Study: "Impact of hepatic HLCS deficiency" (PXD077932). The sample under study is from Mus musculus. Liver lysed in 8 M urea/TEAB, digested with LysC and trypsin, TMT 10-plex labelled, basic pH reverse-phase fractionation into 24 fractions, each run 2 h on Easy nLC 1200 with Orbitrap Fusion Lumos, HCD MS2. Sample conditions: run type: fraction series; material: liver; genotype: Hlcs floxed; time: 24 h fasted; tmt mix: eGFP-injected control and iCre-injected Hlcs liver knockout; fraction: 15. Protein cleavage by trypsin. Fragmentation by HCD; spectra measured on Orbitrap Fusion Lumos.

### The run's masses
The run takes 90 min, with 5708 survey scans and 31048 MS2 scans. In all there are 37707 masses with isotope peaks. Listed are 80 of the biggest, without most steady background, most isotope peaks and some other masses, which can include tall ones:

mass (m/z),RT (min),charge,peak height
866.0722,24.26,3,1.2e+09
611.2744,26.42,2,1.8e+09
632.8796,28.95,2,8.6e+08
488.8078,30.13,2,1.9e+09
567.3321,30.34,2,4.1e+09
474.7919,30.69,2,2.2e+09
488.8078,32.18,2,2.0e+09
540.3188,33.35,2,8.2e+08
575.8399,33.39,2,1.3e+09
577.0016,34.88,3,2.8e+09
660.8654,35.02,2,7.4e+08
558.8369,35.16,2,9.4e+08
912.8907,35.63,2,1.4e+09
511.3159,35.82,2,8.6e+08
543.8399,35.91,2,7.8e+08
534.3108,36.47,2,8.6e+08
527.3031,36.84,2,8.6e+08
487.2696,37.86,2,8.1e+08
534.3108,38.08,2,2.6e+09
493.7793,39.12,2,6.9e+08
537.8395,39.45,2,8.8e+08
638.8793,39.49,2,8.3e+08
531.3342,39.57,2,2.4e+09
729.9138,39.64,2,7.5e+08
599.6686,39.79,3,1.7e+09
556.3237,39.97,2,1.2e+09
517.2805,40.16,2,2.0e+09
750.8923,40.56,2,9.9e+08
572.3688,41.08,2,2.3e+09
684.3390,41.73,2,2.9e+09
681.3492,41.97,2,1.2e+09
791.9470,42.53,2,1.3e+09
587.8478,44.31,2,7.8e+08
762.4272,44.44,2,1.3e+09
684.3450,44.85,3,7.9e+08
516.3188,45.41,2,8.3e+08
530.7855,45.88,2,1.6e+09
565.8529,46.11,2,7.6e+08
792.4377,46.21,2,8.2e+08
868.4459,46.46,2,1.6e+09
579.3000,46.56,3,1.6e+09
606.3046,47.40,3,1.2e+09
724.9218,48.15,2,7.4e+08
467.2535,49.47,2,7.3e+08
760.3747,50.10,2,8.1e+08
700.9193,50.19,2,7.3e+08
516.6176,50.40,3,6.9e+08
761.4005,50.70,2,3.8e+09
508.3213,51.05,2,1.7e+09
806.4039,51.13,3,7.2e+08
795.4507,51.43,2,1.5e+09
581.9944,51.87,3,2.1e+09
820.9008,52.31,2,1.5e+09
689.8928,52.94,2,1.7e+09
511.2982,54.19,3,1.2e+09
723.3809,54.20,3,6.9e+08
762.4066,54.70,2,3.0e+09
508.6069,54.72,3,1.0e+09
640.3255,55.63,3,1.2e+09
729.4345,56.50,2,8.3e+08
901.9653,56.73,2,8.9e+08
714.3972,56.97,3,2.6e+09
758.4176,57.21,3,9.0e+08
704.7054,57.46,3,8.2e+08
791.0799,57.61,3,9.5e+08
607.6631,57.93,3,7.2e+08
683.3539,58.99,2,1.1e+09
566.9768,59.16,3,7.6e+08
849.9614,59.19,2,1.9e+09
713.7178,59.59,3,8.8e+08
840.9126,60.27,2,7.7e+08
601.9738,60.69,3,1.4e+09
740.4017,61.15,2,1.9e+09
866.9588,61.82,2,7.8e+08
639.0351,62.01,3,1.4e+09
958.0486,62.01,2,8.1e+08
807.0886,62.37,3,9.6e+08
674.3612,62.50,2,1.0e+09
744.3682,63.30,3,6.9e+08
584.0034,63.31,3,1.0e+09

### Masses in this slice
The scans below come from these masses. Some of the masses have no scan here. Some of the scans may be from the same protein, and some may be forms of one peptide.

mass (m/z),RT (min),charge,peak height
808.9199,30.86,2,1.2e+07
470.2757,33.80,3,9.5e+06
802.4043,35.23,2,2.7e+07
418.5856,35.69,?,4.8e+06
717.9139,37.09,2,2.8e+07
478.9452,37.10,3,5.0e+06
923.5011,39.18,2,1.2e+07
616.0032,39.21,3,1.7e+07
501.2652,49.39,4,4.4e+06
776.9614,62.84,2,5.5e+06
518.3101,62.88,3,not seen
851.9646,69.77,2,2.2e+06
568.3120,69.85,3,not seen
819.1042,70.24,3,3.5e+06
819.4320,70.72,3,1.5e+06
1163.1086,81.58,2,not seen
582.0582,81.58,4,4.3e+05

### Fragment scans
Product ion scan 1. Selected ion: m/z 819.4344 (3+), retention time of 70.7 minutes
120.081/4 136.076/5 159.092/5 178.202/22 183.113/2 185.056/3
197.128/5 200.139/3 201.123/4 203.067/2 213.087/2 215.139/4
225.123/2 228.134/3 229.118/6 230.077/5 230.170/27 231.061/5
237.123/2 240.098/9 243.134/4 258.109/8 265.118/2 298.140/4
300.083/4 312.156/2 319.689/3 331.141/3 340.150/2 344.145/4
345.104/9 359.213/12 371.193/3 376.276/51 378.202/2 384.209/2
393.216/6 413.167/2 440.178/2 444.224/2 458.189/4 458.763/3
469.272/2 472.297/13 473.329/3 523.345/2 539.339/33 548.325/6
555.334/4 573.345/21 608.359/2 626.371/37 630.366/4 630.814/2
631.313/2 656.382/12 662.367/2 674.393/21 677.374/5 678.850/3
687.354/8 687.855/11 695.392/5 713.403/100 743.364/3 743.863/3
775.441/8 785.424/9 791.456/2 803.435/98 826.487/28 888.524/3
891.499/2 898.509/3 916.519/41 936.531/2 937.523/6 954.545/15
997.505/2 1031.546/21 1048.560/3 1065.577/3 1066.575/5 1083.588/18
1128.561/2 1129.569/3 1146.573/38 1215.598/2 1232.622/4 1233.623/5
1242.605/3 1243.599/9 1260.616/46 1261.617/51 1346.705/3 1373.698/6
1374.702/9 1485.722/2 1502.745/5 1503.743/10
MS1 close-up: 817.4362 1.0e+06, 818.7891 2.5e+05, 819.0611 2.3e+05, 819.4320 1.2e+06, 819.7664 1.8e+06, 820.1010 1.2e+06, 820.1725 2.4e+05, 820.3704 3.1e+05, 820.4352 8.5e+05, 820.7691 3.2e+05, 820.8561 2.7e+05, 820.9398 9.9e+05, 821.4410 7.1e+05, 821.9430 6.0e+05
Identified fragments:
mz,ion
376.276,y1 +K[+229.1629]
539.339,y2 +Y
626.371,y3 +S
713.403,y4 +S
826.487,y5 +I
954.545,y6 +Q
1083.588,y7 +E
359.213,b1 +[+229.1629]-E
472.297,b2 +L
573.345,b3 +T
674.393,b4 +T
803.435,b5 +E
916.519,b6 +I
1031.546,b7 +D
1146.573,b8 +N[+0.9840]
1260.616,b9 +N
1373.698,b10 +I
1502.745,b11 +E
608.359,y3-H2O
695.392,y4-H2O
936.531,y6-H2O
937.523,y6-NH3
1065.577,y7-H2O
555.334,b3-H2O
656.382,b4-H2O
785.424,b5-H2O
898.509,b6-H2O
1128.561,b8-H2O
1242.605,b9-H2O
1243.599,b9-NH3
1485.722,b11-NH3
775.441,a5
888.524,a6
1232.622,a9
183.113,int(IS-H2O)
197.128,int(LT-H2O)
200.139,int(NI-CO)
201.123,int(IS)
203.067,int(DN[+0.9840]-CO)
215.139,int(LT)
225.123,int(EI-H2O)
228.134,int(NI)
229.118,int(ID)
230.077,int(N[+0.9840]N)
231.061,int(DN[+0.9840])
240.098,int(EQ-H2O)
243.134,int(EI)
258.109,int(EQ)
344.145,int(IDN[+0.9840])
345.104,int(DN[+0.9840]N)
371.193,int(IEQ)
458.189,int(IDN[+0.9840]N)
136.076,Imm-Y
230.170,tag ion
1129.569,b8-H2O 13C
1233.623,a9 13C
1261.617,b9 13C
1374.702,b10 13C
Proposed peptide: [+229.1629]-ELTTEIDN[+0.9840]NIEQISSYK[+229.1629], 0.95

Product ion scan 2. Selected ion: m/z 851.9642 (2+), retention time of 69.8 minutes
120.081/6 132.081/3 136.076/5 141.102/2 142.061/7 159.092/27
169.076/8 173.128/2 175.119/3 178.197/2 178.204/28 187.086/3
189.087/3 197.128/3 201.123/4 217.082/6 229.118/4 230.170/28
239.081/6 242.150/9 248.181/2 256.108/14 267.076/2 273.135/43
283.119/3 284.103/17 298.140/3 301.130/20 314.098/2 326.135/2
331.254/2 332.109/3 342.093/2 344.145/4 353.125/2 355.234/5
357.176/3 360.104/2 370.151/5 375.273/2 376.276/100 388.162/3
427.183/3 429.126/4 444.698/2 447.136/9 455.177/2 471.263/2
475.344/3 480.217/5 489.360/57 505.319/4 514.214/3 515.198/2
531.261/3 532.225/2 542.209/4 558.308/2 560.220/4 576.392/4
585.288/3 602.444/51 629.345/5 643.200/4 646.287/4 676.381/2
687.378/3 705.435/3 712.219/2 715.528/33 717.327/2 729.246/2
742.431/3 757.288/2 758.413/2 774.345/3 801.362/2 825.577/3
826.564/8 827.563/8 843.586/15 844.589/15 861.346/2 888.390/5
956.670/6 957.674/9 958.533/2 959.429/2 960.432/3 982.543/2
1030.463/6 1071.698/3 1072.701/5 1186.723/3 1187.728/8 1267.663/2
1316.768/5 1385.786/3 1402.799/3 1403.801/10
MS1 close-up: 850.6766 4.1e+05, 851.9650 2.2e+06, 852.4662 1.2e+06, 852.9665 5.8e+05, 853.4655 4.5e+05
Identified fragments:
mz,ion
376.276,y1 +K[+229.1629]
489.360,y2 +I
602.444,y3 +L
715.528,y4 +L
843.586,y5 +Q
956.670,y6 +L
1071.698,y7 +D
1186.723,y8 +D
1402.799,y10 +SE
301.130,b2 +NW
388.162,b3 +S
826.564,y5-NH3
283.119,b2-H2O
284.103,b2-NH3
370.151,b3-H2O
729.246,b6-H2O
273.135,a2
189.087,int(SE-CO)
201.123,int(DL-CO)
217.082,int(SE)
229.118,int(DL)
242.150,int(LQ)
314.098,int(SED-H2O)
332.109,int(SED)
342.093,int(EDD-H2O)
344.145,int(DDL)
355.234,int(LQL)
357.176,int(DLQ)
360.104,int(EDD)
447.136,int(SEDD)
159.092,Imm-W
230.170,tag ion
827.563,y5-NH3 13C
844.589,y5 13C
Proposed peptide: NWSEDDLQLLIK[+229.1629], 0.99

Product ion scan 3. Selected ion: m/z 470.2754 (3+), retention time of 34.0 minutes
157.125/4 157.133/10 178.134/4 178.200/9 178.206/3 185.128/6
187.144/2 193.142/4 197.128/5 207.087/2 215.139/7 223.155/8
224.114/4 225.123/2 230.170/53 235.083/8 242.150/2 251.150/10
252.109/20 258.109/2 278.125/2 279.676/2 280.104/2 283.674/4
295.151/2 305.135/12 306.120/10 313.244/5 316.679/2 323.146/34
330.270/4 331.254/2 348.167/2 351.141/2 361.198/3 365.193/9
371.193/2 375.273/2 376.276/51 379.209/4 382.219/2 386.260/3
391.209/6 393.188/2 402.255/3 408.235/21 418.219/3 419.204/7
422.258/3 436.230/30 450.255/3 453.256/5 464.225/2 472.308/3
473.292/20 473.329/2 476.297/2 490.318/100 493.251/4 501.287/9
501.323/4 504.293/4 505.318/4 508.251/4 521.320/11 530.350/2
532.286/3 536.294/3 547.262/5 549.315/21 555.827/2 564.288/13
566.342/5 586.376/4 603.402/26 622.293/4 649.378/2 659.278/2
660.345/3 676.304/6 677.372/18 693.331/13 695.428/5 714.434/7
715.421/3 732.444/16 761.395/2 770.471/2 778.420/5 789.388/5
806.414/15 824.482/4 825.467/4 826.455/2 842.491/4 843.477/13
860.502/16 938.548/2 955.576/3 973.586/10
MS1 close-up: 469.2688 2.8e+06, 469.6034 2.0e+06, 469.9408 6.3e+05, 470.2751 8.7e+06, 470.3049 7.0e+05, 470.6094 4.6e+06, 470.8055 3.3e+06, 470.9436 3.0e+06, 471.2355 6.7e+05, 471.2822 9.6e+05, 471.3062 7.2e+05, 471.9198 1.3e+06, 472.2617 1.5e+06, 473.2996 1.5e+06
Identified fragments:
mz,ion
376.276,y1 +K[+229.1629]
490.318,y2 +N
603.402,y3 +L
732.444,y4 +E
860.502,y5 +Q
973.586,y6 +L
555.827,y7^2 +H
185.128,b2 +IA
436.230,b4 +NH
549.315,b5 +L
677.372,b6 +Q
806.414,b7 +E
472.308,y2-H2O
473.292,y2-NH3
586.376,y3-NH3
714.434,y4-H2O
715.421,y4-NH3
842.491,y5-H2O
843.477,y5-NH3
955.576,y6-H2O
418.219,b4-H2O
419.204,b4-NH3
532.286,b5-NH3
660.345,b6-NH3
789.388,b7-NH3
157.133,a2
408.235,a4
521.320,a5
649.378,a6
778.420,a7
223.155,int(HL-CO)
224.114,int(NH-CO)
242.150,int(LQ)
251.150,int(HL)
252.109,int(NH)
258.109,int(QE)
323.146,int(ANH)
365.193,int(NHL)
371.193,int(LQE)
379.209,int(HLQ)
493.251,int(NHLQ)
508.251,int(HLQE)
230.170,tag ion
Proposed peptide: IANHLQELNK[+229.1629], 0.99

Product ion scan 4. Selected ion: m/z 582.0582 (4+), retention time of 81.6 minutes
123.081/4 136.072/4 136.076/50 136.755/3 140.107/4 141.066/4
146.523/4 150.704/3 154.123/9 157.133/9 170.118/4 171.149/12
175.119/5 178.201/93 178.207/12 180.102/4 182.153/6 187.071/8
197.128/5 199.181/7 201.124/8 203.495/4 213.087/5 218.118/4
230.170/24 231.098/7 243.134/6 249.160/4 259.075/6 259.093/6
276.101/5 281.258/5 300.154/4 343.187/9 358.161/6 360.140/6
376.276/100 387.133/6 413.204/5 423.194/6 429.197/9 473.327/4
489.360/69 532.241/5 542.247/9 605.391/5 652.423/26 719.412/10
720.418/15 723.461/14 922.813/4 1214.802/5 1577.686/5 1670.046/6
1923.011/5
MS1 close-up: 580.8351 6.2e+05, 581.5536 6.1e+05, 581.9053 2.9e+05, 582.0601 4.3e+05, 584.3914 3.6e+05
Identified fragments:
mz,ion
376.276,y1 +K[+229.1629]
489.360,y2 +L
652.423,y3 +Y
723.461,y4 +A
187.071,b2 +AD
300.154,b3 +L
429.197,b4 +E
201.124,int(SL)
213.087,int(TE-H2O)
231.098,int(TE)
243.134,int(LE)
259.093,int(EE)
358.161,int(DLE)
360.140,int(TEE)
136.076,Imm-Y
230.170,tag ion
Proposed peptide: ADLEMQIESLTEELAYLK[+229.1629], 0.90

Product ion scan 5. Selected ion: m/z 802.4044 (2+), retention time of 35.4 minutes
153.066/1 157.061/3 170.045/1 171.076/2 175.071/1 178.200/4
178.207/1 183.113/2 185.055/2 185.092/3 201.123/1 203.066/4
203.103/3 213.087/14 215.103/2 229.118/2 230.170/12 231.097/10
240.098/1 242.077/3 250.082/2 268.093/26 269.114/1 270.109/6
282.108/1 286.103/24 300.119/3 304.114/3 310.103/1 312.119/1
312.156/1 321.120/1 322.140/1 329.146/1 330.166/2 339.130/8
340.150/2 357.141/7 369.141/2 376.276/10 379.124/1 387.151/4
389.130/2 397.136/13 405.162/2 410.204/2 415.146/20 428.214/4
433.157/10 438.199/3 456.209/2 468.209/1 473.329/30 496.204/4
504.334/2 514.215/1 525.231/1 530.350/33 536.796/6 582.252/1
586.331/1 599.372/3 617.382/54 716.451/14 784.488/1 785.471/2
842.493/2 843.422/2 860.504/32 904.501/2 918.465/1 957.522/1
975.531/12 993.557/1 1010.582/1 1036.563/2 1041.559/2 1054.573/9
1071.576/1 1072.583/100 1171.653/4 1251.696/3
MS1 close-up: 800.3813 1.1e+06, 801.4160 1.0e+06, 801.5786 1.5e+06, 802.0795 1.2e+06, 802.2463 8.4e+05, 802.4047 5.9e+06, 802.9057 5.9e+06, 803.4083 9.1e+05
Identified fragments:
mz,ion
376.276,y1 +K[+229.1629]
473.329,y2 +P
530.350,y3 +G
617.382,y4 +S
716.451,y5 +V
860.504,y7 +GS
975.531,y8 +D
1072.583,y9 +P
536.796,y9^2
1171.653,y10 +V
586.331,y10^2
203.066,b2 +DS
304.114,b3 +T
433.157,b4 +E
599.372,y4-H2O
785.471,y6-H2O
842.493,y7-H2O
957.522,y8-H2O
1054.573,y9-H2O
185.055,b2-H2O
286.103,b3-H2O
415.146,b4-H2O
514.215,b5-H2O
175.071,a2
405.162,a4
185.092,int(PD-CO)
201.123,int(EV-CO)
203.103,int(TE-CO)
213.087,int(PD)
229.118,int(EV)
231.097,int(TE)
270.109,int(PDG)
312.156,int(VPD)
330.166,int(TEV)
357.141,int(PDGS)
456.209,int(PDGSV)
230.170,tag ion
Proposed peptide: DSTEVPDGSVSGPK[+229.1629], 0.99

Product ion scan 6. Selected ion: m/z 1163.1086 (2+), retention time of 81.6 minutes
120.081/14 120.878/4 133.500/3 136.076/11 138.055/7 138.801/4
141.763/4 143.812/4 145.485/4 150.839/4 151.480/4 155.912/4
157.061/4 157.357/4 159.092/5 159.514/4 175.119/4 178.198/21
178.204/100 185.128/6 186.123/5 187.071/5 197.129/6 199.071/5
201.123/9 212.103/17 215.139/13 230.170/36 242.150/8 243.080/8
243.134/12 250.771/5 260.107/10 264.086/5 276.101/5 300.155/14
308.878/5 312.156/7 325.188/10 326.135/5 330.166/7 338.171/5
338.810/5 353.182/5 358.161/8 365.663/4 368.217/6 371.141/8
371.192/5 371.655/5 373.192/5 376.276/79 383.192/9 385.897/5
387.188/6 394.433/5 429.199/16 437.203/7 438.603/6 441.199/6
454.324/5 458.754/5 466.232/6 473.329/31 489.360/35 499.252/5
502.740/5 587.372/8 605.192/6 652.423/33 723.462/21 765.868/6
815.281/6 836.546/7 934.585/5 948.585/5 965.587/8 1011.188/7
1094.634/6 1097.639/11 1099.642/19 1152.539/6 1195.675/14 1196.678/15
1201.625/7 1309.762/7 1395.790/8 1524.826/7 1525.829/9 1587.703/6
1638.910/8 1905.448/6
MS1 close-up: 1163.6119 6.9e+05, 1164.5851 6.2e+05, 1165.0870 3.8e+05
The same neutral mass as scan 4, in a different charge state and at about the same time. Shared peaks include scan 4's b2, b3, b4, y1, y2, y3 and y4.
Identified fragments:
mz,ion
376.276,y1 +K[+229.1629]
489.360,y2 +L
652.423,y3 +Y
723.462,y4 +A
836.546,y5 +L
965.587,y6 +E
1094.634,y7 +E
1195.675,y8 +T
1395.790,y10 +SL
1524.826,y11 +E
187.071,b2 +AD
300.155,b3 +L
429.199,b4 +E
312.156,int(IES-H2O)
330.166,int(IES)
353.182,int(QIE-H2O)
358.161,int(DLE)
371.192,int(QIE)
373.192,int(MQI)
136.076,Imm-Y
230.170,tag ion
1196.678,y8 13C
1525.829,y11 13C
Proposed peptide: ADLEMQIESLTEELAYLK[+229.1629], 0.99

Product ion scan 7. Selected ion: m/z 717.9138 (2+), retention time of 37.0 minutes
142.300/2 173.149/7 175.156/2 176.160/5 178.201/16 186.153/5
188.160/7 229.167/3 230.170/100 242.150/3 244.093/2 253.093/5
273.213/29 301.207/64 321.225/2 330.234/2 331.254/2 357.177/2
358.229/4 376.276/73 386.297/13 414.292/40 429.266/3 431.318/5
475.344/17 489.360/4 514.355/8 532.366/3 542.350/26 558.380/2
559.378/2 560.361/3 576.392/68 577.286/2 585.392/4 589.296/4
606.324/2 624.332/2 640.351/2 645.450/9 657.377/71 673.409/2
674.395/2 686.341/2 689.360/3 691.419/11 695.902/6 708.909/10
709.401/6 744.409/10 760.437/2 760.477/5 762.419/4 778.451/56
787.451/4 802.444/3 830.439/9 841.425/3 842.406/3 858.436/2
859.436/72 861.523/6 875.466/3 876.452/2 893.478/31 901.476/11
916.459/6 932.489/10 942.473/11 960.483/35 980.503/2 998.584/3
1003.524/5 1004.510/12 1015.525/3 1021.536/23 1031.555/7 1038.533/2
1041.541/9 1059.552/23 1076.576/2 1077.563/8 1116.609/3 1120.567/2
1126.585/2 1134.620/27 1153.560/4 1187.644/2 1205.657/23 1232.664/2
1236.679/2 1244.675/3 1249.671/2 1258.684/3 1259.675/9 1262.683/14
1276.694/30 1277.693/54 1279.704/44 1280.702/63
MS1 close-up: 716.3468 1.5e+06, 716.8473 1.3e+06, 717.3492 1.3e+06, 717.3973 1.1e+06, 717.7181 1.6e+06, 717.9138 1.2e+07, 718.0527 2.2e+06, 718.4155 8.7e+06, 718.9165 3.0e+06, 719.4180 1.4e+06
Identified fragments:
mz,ion
376.276,y1 +K[+229.1629]
475.344,y2 +V
576.392,y3 +T
691.419,y4 +D
778.451,y5 +S
893.478,y6 +D
1021.536,y7 +Q
1134.620,y8 +L
301.207,b1 +[+229.1629]-A
414.292,b2 +L
542.350,b3 +Q
657.377,b4 +D
744.409,b5 +S
859.436,b6 +D
960.483,b7 +T
1059.552,b8 +V
558.380,y3-H2O
673.409,y4-H2O
674.395,y4-NH3
760.437,y5-H2O
875.466,y6-H2O
876.452,y6-NH3
1003.524,y7-H2O
1004.510,y7-NH3
1116.609,y8-H2O
640.351,b4-NH3
841.425,b6-H2O
842.406,b6-NH3
942.473,b7-H2O
1041.541,b8-H2O
273.213,a1
386.297,a2
514.355,a3
932.489,a7
1031.555,a8
708.909,parent-H2O^2
709.401,parent-NH3^2
242.150,int(LQ)
244.093,int(QD)
357.177,int(LQD)
230.170,tag ion
Proposed peptide: [+229.1629]-ALQDSDTVK[+229.1629], 0.99

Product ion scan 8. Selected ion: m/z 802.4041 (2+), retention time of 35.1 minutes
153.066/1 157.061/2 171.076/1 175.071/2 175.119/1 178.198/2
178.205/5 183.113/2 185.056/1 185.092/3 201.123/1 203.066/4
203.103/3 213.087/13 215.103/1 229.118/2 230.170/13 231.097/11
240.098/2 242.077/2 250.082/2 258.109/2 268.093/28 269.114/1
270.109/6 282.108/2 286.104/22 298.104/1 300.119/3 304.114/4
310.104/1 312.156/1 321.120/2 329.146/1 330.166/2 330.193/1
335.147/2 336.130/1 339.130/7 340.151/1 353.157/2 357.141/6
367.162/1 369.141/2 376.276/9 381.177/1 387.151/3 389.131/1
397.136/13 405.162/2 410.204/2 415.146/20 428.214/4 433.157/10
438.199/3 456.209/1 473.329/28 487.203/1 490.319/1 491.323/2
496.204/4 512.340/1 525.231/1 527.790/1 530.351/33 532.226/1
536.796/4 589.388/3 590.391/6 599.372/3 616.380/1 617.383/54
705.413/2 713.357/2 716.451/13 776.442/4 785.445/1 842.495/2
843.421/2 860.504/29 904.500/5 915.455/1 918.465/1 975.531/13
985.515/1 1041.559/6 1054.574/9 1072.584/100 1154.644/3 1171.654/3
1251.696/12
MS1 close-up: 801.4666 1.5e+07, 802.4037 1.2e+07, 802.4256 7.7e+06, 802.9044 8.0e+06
The same precursor as scan 5 and at about the same time. Shared peaks include scan 5's y3, y4, y5, y7, y8, y9, y9^2 and y10.
Identified fragments:
mz,ion
376.276,y1 +K[+229.1629]
473.329,y2 +P
530.351,y3 +G
617.383,y4 +S
716.451,y5 +V
860.504,y7 +GS
975.531,y8 +D
1072.584,y9 +P
536.796,y9^2
1171.654,y10 +V
203.066,b2 +DS
304.114,b3 +T
433.157,b4 +E
532.226,b5 +V
512.340,y3-H2O
599.372,y4-H2O
842.495,y7-H2O
1054.574,y9-H2O
527.790,y9-H2O^2
185.056,b2-H2O
286.104,b3-H2O
415.146,b4-H2O
175.071,a2
405.162,a4
185.092,int(PD-CO)
201.123,int(EV-CO)
203.103,int(TE-CO)
213.087,int(PD)
229.118,int(EV)
231.097,int(TE)
270.109,int(PDG)
312.156,int(VPD)
330.166,int(TEV)
357.141,int(PDGS)
456.209,int(PDGSV)
230.170,tag ion
Proposed peptide: DSTEVPDGSVSGPK[+229.1629], 0.99

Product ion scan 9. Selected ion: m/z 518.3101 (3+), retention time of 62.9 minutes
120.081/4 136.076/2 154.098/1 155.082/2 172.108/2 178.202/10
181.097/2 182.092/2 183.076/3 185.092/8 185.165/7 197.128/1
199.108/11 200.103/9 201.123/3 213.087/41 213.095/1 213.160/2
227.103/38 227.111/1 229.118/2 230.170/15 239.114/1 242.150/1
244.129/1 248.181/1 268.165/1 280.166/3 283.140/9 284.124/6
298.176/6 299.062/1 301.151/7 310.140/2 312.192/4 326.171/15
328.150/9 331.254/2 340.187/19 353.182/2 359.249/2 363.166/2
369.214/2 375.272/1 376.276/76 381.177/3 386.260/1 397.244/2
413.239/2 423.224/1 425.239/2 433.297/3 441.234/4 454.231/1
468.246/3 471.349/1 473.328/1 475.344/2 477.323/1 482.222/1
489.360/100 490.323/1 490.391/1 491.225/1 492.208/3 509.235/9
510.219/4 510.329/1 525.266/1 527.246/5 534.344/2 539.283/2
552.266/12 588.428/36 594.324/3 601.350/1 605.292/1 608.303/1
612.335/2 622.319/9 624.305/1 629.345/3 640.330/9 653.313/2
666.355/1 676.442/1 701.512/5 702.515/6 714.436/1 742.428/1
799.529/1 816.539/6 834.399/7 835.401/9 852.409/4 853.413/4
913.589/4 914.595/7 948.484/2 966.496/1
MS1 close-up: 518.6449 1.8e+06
Identified fragments:
mz,ion
376.276,y1 +K[+229.1629]
489.360,y2 +L
588.428,y3 +V
701.512,y4 +I
816.539,y5 +D
913.589,y6 +P
200.103,b2 +QA
301.151,b3 +T
527.246,b5 +PE
640.330,b6 +I
852.409,b8 +PD
359.249,y1-NH3
471.349,y2-H2O
182.092,b2-H2O
183.076,b2-NH3
283.140,b3-H2O
284.124,b3-NH3
381.177,b4-NH3
509.235,b5-H2O
510.219,b5-NH3
622.319,b6-H2O
834.399,b8-H2O
172.108,a2
612.335,a6
181.097,int(TP-H2O)
185.092,int(PD-CO)
185.165,int(IV-CO)
199.108,int(TP)
201.123,int(DI-CO)
213.087,int(PD)
213.160,int(IV)
227.103,int(PE)
229.118,int(DI)
310.140,int(TPE-H2O)
326.171,int(IPD)
328.150,int(TPE)
340.187,int(PEI)
425.239,int(PDIV)
441.234,int(TPEI)
552.266,int(PEIPD)
230.170,tag ion
Proposed peptide: QATPEIPDIVLK[+229.1629], 0.99

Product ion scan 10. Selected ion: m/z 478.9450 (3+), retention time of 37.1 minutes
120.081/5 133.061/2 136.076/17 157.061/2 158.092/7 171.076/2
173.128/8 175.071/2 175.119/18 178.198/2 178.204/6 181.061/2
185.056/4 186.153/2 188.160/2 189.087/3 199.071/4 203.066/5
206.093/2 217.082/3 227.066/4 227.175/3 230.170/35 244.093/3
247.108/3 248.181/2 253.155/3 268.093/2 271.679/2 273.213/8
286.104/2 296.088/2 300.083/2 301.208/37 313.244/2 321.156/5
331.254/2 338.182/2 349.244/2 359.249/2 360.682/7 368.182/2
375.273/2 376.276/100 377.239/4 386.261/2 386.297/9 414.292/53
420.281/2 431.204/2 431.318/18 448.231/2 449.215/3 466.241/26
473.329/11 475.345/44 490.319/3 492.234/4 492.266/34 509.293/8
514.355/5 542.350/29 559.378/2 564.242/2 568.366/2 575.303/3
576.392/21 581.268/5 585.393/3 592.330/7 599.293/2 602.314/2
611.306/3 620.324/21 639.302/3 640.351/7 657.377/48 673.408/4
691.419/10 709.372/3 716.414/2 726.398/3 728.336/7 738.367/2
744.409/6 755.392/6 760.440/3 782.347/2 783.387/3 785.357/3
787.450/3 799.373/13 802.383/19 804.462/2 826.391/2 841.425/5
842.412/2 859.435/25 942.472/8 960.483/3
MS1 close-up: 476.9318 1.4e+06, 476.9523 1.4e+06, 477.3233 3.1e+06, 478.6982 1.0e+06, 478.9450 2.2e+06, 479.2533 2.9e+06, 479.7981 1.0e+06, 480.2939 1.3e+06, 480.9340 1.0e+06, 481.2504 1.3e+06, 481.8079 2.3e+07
The same neutral mass as scan 7, in a different charge state and at about the same time. Recurring here: scan 7's b4, b5, b6, b7, y1, y2, y3 and y4.
Identified fragments:
mz,ion
376.276,y1 +K[+229.1629]
475.345,y2 +V
576.392,y3 +T
691.419,y4 +D
301.208,b1 +[+229.1629]-A
414.292,b2 +L
542.350,b3 +Q
657.377,b4 +D
744.409,b5 +S
859.435,b6 +D
960.483,b7 +T
359.249,y1-NH3
673.408,y4-H2O
760.440,y5-H2O
640.351,b4-NH3
726.398,b5-H2O
841.425,b6-H2O
842.412,b6-NH3
942.472,b7-H2O
273.213,a1
386.297,a2
514.355,a3
716.414,a5
175.071,int(DS-CO)
185.056,int(DS-H2O)
189.087,int(DT-CO)
199.071,int(DT-H2O)
203.066,int(DS)
217.082,int(DT)
244.093,int(QD)
230.170,tag ion
Proposed peptide: [+229.1629]-ALQDSDTVK[+229.1629], 0.99

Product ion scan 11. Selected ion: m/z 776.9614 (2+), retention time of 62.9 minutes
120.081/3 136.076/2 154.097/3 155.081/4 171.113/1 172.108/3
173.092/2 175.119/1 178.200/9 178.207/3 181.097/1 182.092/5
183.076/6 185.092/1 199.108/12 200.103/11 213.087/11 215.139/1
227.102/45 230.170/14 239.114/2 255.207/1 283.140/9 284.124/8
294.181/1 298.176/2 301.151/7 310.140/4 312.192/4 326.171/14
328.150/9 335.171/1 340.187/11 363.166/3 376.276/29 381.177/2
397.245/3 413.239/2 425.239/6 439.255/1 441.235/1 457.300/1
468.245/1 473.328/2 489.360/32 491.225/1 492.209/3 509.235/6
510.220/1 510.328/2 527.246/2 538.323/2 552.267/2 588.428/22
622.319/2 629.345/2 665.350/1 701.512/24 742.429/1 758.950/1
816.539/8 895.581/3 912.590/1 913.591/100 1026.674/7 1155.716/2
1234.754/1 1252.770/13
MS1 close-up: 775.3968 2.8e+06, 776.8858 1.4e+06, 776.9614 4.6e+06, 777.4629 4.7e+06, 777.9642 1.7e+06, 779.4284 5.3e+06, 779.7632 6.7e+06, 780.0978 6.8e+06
Same neutral mass as scan 9, at another charge and at about the same time. The peaks in common include scan 9's b3, b5, y1, y2, y3, y4, y5 and y6.
Identified fragments:
mz,ion
376.276,y1 +K[+229.1629]
489.360,y2 +L
588.428,y3 +V
701.512,y4 +I
816.539,y5 +D
913.591,y6 +P
457.300,y6^2
1026.674,y7 +I
1155.716,y8 +E
1252.770,y9 +P
200.103,b2 +QA
301.151,b3 +T
527.246,b5 +PE
895.581,y6-H2O
1234.754,y9-H2O
182.092,b2-H2O
183.076,b2-NH3
283.140,b3-H2O
284.124,b3-NH3
381.177,b4-NH3
509.235,b5-H2O
510.220,b5-NH3
622.319,b6-H2O
172.108,a2
155.081,int(AT-H2O)
171.113,int(TP-CO)
173.092,int(AT)
181.097,int(TP-H2O)
185.092,int(PD-CO)
199.108,int(TP)
213.087,int(PD)
227.102,int(PE)
310.140,int(TPE-H2O)
326.171,int(IPD)
328.150,int(TPE)
340.187,int(PEI)
425.239,int(PDIV)
439.255,int(IPDI)
441.235,int(TPEI)
538.323,int(PDIVL)
552.267,int(PEIPD)
665.350,int(PEIPDI)
230.170,tag ion
Proposed peptide: QATPEIPDIVLK[+229.1629], 0.99

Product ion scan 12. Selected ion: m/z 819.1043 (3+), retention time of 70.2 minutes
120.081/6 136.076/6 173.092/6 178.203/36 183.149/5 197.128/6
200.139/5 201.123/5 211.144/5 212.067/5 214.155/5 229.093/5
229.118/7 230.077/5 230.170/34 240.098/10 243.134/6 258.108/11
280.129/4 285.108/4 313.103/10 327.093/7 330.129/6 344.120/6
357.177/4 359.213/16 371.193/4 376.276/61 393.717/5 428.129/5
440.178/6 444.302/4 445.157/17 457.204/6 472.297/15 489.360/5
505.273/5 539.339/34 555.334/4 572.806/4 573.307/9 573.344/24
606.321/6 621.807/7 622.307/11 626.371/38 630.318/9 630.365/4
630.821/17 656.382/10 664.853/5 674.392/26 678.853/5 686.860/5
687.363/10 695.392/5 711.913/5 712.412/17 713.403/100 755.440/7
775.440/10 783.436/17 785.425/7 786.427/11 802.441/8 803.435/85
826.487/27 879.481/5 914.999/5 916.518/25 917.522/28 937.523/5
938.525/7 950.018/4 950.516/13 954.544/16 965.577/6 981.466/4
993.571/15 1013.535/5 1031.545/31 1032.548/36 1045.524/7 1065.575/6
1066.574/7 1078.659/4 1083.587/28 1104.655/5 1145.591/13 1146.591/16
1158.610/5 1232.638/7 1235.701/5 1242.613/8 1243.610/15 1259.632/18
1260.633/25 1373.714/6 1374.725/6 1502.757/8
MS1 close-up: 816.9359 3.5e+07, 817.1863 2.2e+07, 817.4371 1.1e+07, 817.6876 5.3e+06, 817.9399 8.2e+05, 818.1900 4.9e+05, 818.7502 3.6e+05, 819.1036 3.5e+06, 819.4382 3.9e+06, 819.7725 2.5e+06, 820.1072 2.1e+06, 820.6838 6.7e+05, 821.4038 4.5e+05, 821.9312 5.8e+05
Relative to scan 1, this peptide measures about 0.99 Da lighter. Recurring here: scan 1's b7, y1, y2, y3, y4, y5, y6 and y7. Shifted by that mass: that scan's b8 to 1145.591, b9 to 1259.632.
Identified fragments:
mz,ion
376.276,y1 +K[+229.1629]
539.339,y2 +Y
626.371,y3 +S
713.403,y4 +S
826.487,y5 +I
954.544,y6 +Q
1083.587,y7 +E
359.213,b1 +[+229.1629]-E
472.297,b2 +L
573.344,b3 +T
674.392,b4 +T
803.435,b5 +E
916.518,b6 +I
1031.545,b7 +D
1145.591,b8 +N
1259.632,b9 +N
695.392,y4-H2O
937.523,y6-NH3
1065.575,y7-H2O
555.334,b3-H2O
656.382,b4-H2O
785.425,b5-H2O
1013.535,b7-H2O
1242.613,b9-NH3
444.302,a2
775.440,a5
201.123,int(IS)
229.093,int(NN)
229.118,int(ID)
230.077,int(DN)
240.098,int(EQ-H2O)
243.134,int(EI)
258.108,int(EQ)
344.120,int(DNN)
357.177,int(NIE)
371.193,int(IEQ)
457.204,int(IDNN)
136.076,Imm-Y
230.170,tag ion
917.522,b6 13C
1032.548,b7 13C
1066.574,y7-H2O 13C
1146.591,b8 13C
1260.633,b9 13C
Proposed peptide: [+229.1629]-ELTTEIDNNIEQISSYK[+229.1629], 0.99

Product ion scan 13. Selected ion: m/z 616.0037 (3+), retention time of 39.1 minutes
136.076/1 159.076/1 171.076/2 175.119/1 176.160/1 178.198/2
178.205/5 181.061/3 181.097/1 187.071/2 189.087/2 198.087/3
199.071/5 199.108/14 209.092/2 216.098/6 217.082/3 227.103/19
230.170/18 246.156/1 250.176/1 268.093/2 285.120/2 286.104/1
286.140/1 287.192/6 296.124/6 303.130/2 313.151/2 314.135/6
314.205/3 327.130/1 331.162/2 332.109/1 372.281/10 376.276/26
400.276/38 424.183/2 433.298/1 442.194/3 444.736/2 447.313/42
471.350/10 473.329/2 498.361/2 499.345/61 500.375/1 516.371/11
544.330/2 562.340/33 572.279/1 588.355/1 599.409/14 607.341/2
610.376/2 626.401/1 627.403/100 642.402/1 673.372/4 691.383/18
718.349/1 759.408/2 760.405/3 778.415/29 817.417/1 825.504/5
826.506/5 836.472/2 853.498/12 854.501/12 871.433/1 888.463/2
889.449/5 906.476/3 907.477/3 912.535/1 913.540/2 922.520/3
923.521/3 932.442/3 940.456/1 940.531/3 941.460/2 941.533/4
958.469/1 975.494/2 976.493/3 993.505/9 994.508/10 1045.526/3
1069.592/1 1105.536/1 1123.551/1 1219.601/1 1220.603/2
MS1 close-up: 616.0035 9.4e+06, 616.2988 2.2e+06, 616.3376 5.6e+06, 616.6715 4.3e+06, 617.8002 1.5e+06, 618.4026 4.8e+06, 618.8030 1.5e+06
Identified fragments:
mz,ion
376.276,y1 +K[+229.1629]
447.313,y2 +A
562.340,y3 +D
691.383,y4 +E
778.415,y5 +S
906.476,y6 +Q
993.505,y7 +S
1219.601,y9 +PE
287.192,b1 +[+229.1629]-G
400.276,b2 +L
499.345,b3 +V
627.403,b4 +Q
853.498,b6 +PE
940.531,b7 +S
544.330,y3-H2O
673.372,y4-H2O
760.405,y5-H2O
888.463,y6-H2O
889.449,y6-NH3
444.736,y6-H2O^2
975.494,y7-H2O
610.376,b4-NH3
836.472,b6-NH3
922.520,b7-H2O
372.281,a2
471.350,a3
599.409,a4
825.504,a6
912.535,a7
159.076,int(DA-CO)
187.071,int(DA)
189.087,int(ES-CO)
198.087,int(SQ-H2O)
199.071,int(ES-H2O)
199.108,int(PE-CO)
209.092,int(PE-H2O)
216.098,int(SQ)
217.082,int(ES)
227.103,int(PE)
285.120,int(SQS-H2O)
296.124,int(PES-H2O)
303.130,int(SQS)
314.135,int(PES)
332.109,int(SED)
442.194,int(QPES)
230.170,tag ion
854.501,b6 13C
907.477,y6 13C
923.521,b7-H2O 13C
994.508,y7 13C
Proposed peptide: [+229.1629]-GLVQPESQSEDAK[+229.1629], 0.99

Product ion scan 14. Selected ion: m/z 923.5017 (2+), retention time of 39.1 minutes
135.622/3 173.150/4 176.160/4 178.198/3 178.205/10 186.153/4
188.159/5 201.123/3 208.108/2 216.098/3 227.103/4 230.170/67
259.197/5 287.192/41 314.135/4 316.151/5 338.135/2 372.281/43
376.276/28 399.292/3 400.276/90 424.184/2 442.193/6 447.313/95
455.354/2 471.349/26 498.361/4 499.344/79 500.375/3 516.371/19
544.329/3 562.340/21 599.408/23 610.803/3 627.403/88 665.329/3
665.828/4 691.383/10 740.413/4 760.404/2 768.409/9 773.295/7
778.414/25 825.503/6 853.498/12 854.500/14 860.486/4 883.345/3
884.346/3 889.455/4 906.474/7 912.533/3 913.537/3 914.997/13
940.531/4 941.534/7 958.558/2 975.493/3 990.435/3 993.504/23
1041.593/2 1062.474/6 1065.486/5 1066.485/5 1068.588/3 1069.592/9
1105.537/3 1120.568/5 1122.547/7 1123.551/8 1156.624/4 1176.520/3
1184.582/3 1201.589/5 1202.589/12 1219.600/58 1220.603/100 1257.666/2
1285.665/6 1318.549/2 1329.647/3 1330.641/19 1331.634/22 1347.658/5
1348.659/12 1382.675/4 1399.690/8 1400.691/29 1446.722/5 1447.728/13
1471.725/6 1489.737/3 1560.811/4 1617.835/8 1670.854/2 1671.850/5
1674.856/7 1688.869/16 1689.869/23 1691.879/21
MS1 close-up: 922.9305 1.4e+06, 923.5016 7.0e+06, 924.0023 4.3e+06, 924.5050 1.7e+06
The same neutral mass as scan 13, in a different charge state and at about the same time. Recurring here: scan 13's y1, y2, y3, y4, y5, y6, y7 and y9.
Identified fragments:
mz,ion
376.276,y1 +K[+229.1629]
447.313,y2 +A
562.340,y3 +D
691.383,y4 +E
778.414,y5 +S
906.474,y6 +Q
993.504,y7 +S
1122.547,y8 +E
1219.600,y9 +P
1347.658,y10 +Q
1446.722,y11 +V
287.192,b1 +[+229.1629]-G
400.276,b2 +L
499.344,b3 +V
627.403,b4 +Q
853.498,b6 +PE
940.531,b7 +S
1068.588,b8 +Q
1399.690,b11 +SED
544.329,y3-H2O
760.404,y5-H2O
889.455,y6-NH3
975.493,y7-H2O
1201.589,y9-H2O
1329.647,y10-H2O
1330.641,y10-NH3
665.329,y10-H2O^2
1382.675,b11-NH3
259.197,a1
372.281,a2
471.349,a3
599.408,a4
825.503,a6
912.533,a7
216.098,int(SQ)
227.103,int(PE)
314.135,int(PES)
442.193,int(QPES)
230.170,tag ion
665.828,y10-H2O^2 13C
913.537,a7 13C
1123.551,y8 13C
1331.634,y10-NH3 13C
Proposed peptide: [+229.1629]-GLVQPESQSEDAK[+229.1629], 0.99

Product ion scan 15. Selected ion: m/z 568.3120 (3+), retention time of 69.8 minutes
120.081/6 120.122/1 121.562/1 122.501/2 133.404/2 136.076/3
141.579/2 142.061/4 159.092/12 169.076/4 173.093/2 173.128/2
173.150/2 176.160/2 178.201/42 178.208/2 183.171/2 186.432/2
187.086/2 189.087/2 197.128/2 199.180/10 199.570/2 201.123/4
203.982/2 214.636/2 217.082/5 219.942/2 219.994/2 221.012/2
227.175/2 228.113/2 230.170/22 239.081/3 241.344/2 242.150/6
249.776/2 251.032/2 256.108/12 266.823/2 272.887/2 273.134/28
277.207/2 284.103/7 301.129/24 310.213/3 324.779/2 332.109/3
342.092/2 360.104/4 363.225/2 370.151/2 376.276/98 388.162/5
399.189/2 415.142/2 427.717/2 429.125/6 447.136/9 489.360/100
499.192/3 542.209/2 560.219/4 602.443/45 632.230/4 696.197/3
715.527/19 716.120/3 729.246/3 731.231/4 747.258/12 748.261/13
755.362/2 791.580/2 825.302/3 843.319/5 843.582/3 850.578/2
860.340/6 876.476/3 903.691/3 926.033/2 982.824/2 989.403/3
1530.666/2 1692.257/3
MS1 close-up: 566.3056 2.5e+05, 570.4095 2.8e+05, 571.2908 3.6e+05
Same neutral mass as scan 2, at another charge and at about the same time. The peaks in common include scan 2's b2, b3, y1, y2, y3, y4 and y5.
Identified fragments:
mz,ion
376.276,y1 +K[+229.1629]
489.360,y2 +I
602.443,y3 +L
715.527,y4 +L
843.582,y5 +Q
301.129,b2 +NW
388.162,b3 +S
632.230,b5 +ED
747.258,b6 +D
860.340,b7 +L
284.103,b2-NH3
370.151,b3-H2O
499.192,b4-H2O
729.246,b6-H2O
843.319,b7-NH3
273.134,a2
189.087,int(SE-CO)
199.180,int(LL-CO)
217.082,int(SE)
227.175,int(LL)
242.150,int(LQ)
332.109,int(SED)
342.092,int(EDD-H2O)
360.104,int(EDD)
447.136,int(SEDD)
159.092,Imm-W
230.170,tag ion
Proposed peptide: NWSEDDLQLLIK[+229.1629], 0.99

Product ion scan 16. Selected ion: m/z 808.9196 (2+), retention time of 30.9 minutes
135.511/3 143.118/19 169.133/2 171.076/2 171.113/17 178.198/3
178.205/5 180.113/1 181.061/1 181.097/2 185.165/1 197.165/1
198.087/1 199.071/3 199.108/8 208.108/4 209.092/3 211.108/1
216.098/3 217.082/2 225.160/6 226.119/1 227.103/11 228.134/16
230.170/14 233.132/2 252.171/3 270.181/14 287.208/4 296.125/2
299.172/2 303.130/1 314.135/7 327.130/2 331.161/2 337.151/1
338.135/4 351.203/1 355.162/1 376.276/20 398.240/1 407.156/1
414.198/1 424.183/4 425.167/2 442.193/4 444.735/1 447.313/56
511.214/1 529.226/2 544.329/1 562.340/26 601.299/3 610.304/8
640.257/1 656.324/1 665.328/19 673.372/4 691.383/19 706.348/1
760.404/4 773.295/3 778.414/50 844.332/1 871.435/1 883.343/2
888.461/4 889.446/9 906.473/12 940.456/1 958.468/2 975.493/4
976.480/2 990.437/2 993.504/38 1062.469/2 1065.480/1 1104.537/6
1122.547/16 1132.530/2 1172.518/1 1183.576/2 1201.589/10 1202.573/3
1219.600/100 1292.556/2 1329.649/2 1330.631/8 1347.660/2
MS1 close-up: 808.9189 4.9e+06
Compared with scan 14, this peptide measures about 229.16 Da lighter. The peaks in common include that scan's y3, y4, y5, y6, y7, y8, y9 and y10. Moved by the same mass: that scan's b2 to 171.113, b3 to 270.181, b4 to 398.240.
Identified fragments:
mz,ion
376.276,y1 +K[+229.1629]
447.313,y2 +A
562.340,y3 +D
691.383,y4 +E
778.414,y5 +S
906.473,y6 +Q
993.504,y7 +S
1122.547,y8 +E
1219.600,y9 +P
610.304,y9^2
1347.660,y10 +Q
171.113,b2 +GL
270.181,b3 +V
398.240,b4 +Q
544.329,y3-H2O
673.372,y4-H2O
760.404,y5-H2O
888.461,y6-H2O
889.446,y6-NH3
444.735,y6-H2O^2
975.493,y7-H2O
976.480,y7-NH3
1104.537,y8-H2O
1201.589,y9-H2O
1202.573,y9-NH3
601.299,y9-H2O^2
1329.649,y10-H2O
1330.631,y10-NH3
665.328,y10-H2O^2
252.171,b3-H2O
143.118,a2
198.087,int(SQ-H2O)
199.071,int(ES-H2O)
199.108,int(PE-CO)
209.092,int(PE-H2O)
216.098,int(SQ)
217.082,int(ES)
226.119,int(QP)
227.103,int(PE)
228.134,int(VQ)
296.125,int(PES-H2O)
303.130,int(SQS)
314.135,int(PES)
337.151,int(QPE-H2O)
355.162,int(QPE)
442.193,int(QPES)
529.226,int(PESQS)
230.170,tag ion
Proposed peptide: GLVQPESQSEDAK[+229.1629], 0.99

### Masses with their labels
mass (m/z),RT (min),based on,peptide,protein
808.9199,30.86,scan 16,GLVQPESQSEDAK[+229.1629],Mia3
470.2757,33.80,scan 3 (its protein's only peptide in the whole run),IANHLQELNK[+229.1629],Bag1 (rests on one peptide)
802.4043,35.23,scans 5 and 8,DSTEVPDGSVSGPK[+229.1629],Mia3
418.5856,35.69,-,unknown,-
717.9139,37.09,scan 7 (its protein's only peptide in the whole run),[+229.1629]-ALQDSDTVK[+229.1629],Tor1aip2 (rests on one peptide)
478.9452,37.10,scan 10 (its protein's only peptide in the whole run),[+229.1629]-ALQDSDTVK[+229.1629],Tor1aip2 (rests on one peptide)
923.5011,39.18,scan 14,[+229.1629]-GLVQPESQSEDAK[+229.1629],Mia3
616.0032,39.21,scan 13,[+229.1629]-GLVQPESQSEDAK[+229.1629],Mia3
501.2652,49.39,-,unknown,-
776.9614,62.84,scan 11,QATPEIPDIVLK[+229.1629],Mia3
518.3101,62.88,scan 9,QATPEIPDIVLK[+229.1629],Mia3
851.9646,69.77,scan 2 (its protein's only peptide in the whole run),NWSEDDLQLLIK[+229.1629],Dnajc2 (rests on one peptide)
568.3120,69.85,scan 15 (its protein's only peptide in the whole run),NWSEDDLQLLIK[+229.1629],Dnajc2 (rests on one peptide)
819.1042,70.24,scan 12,[+229.1629]-ELTTEIDNNIEQISSYK[+229.1629],"KRT10 of Homo sapiens (or a close relative), a contaminant"
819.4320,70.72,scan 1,[+229.1629]-ELTTEIDN[+0.9840]NIEQISSYK[+229.1629],"KRT10 of Homo sapiens (or a close relative), a contaminant"
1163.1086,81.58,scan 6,ADLEMQIESLTEELAYLK[+229.1629],"KRT10 of Homo sapiens (or a close relative), a contaminant"
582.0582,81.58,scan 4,ADLEMQIESLTEELAYLK[+229.1629],"KRT10 of Homo sapiens (or a close relative), a contaminant"

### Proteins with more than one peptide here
- Scans 1, 4, 6 and 12: 2 peptides of Keratin, type I cytoskeletal 10 (KRT10, P13645, Homo sapiens), a common contaminant. These scans cover residues 267-284 and 346-362 of its 584 residues.
- Scans 5, 8, 9, 11, 13, 14 and 16: 3 peptides of Transport and Golgi organization protein 1 homolog (Mia3, Q8BI84). These scans cover residues 462-474, 576-589 and 886-897 of its 1930 residues.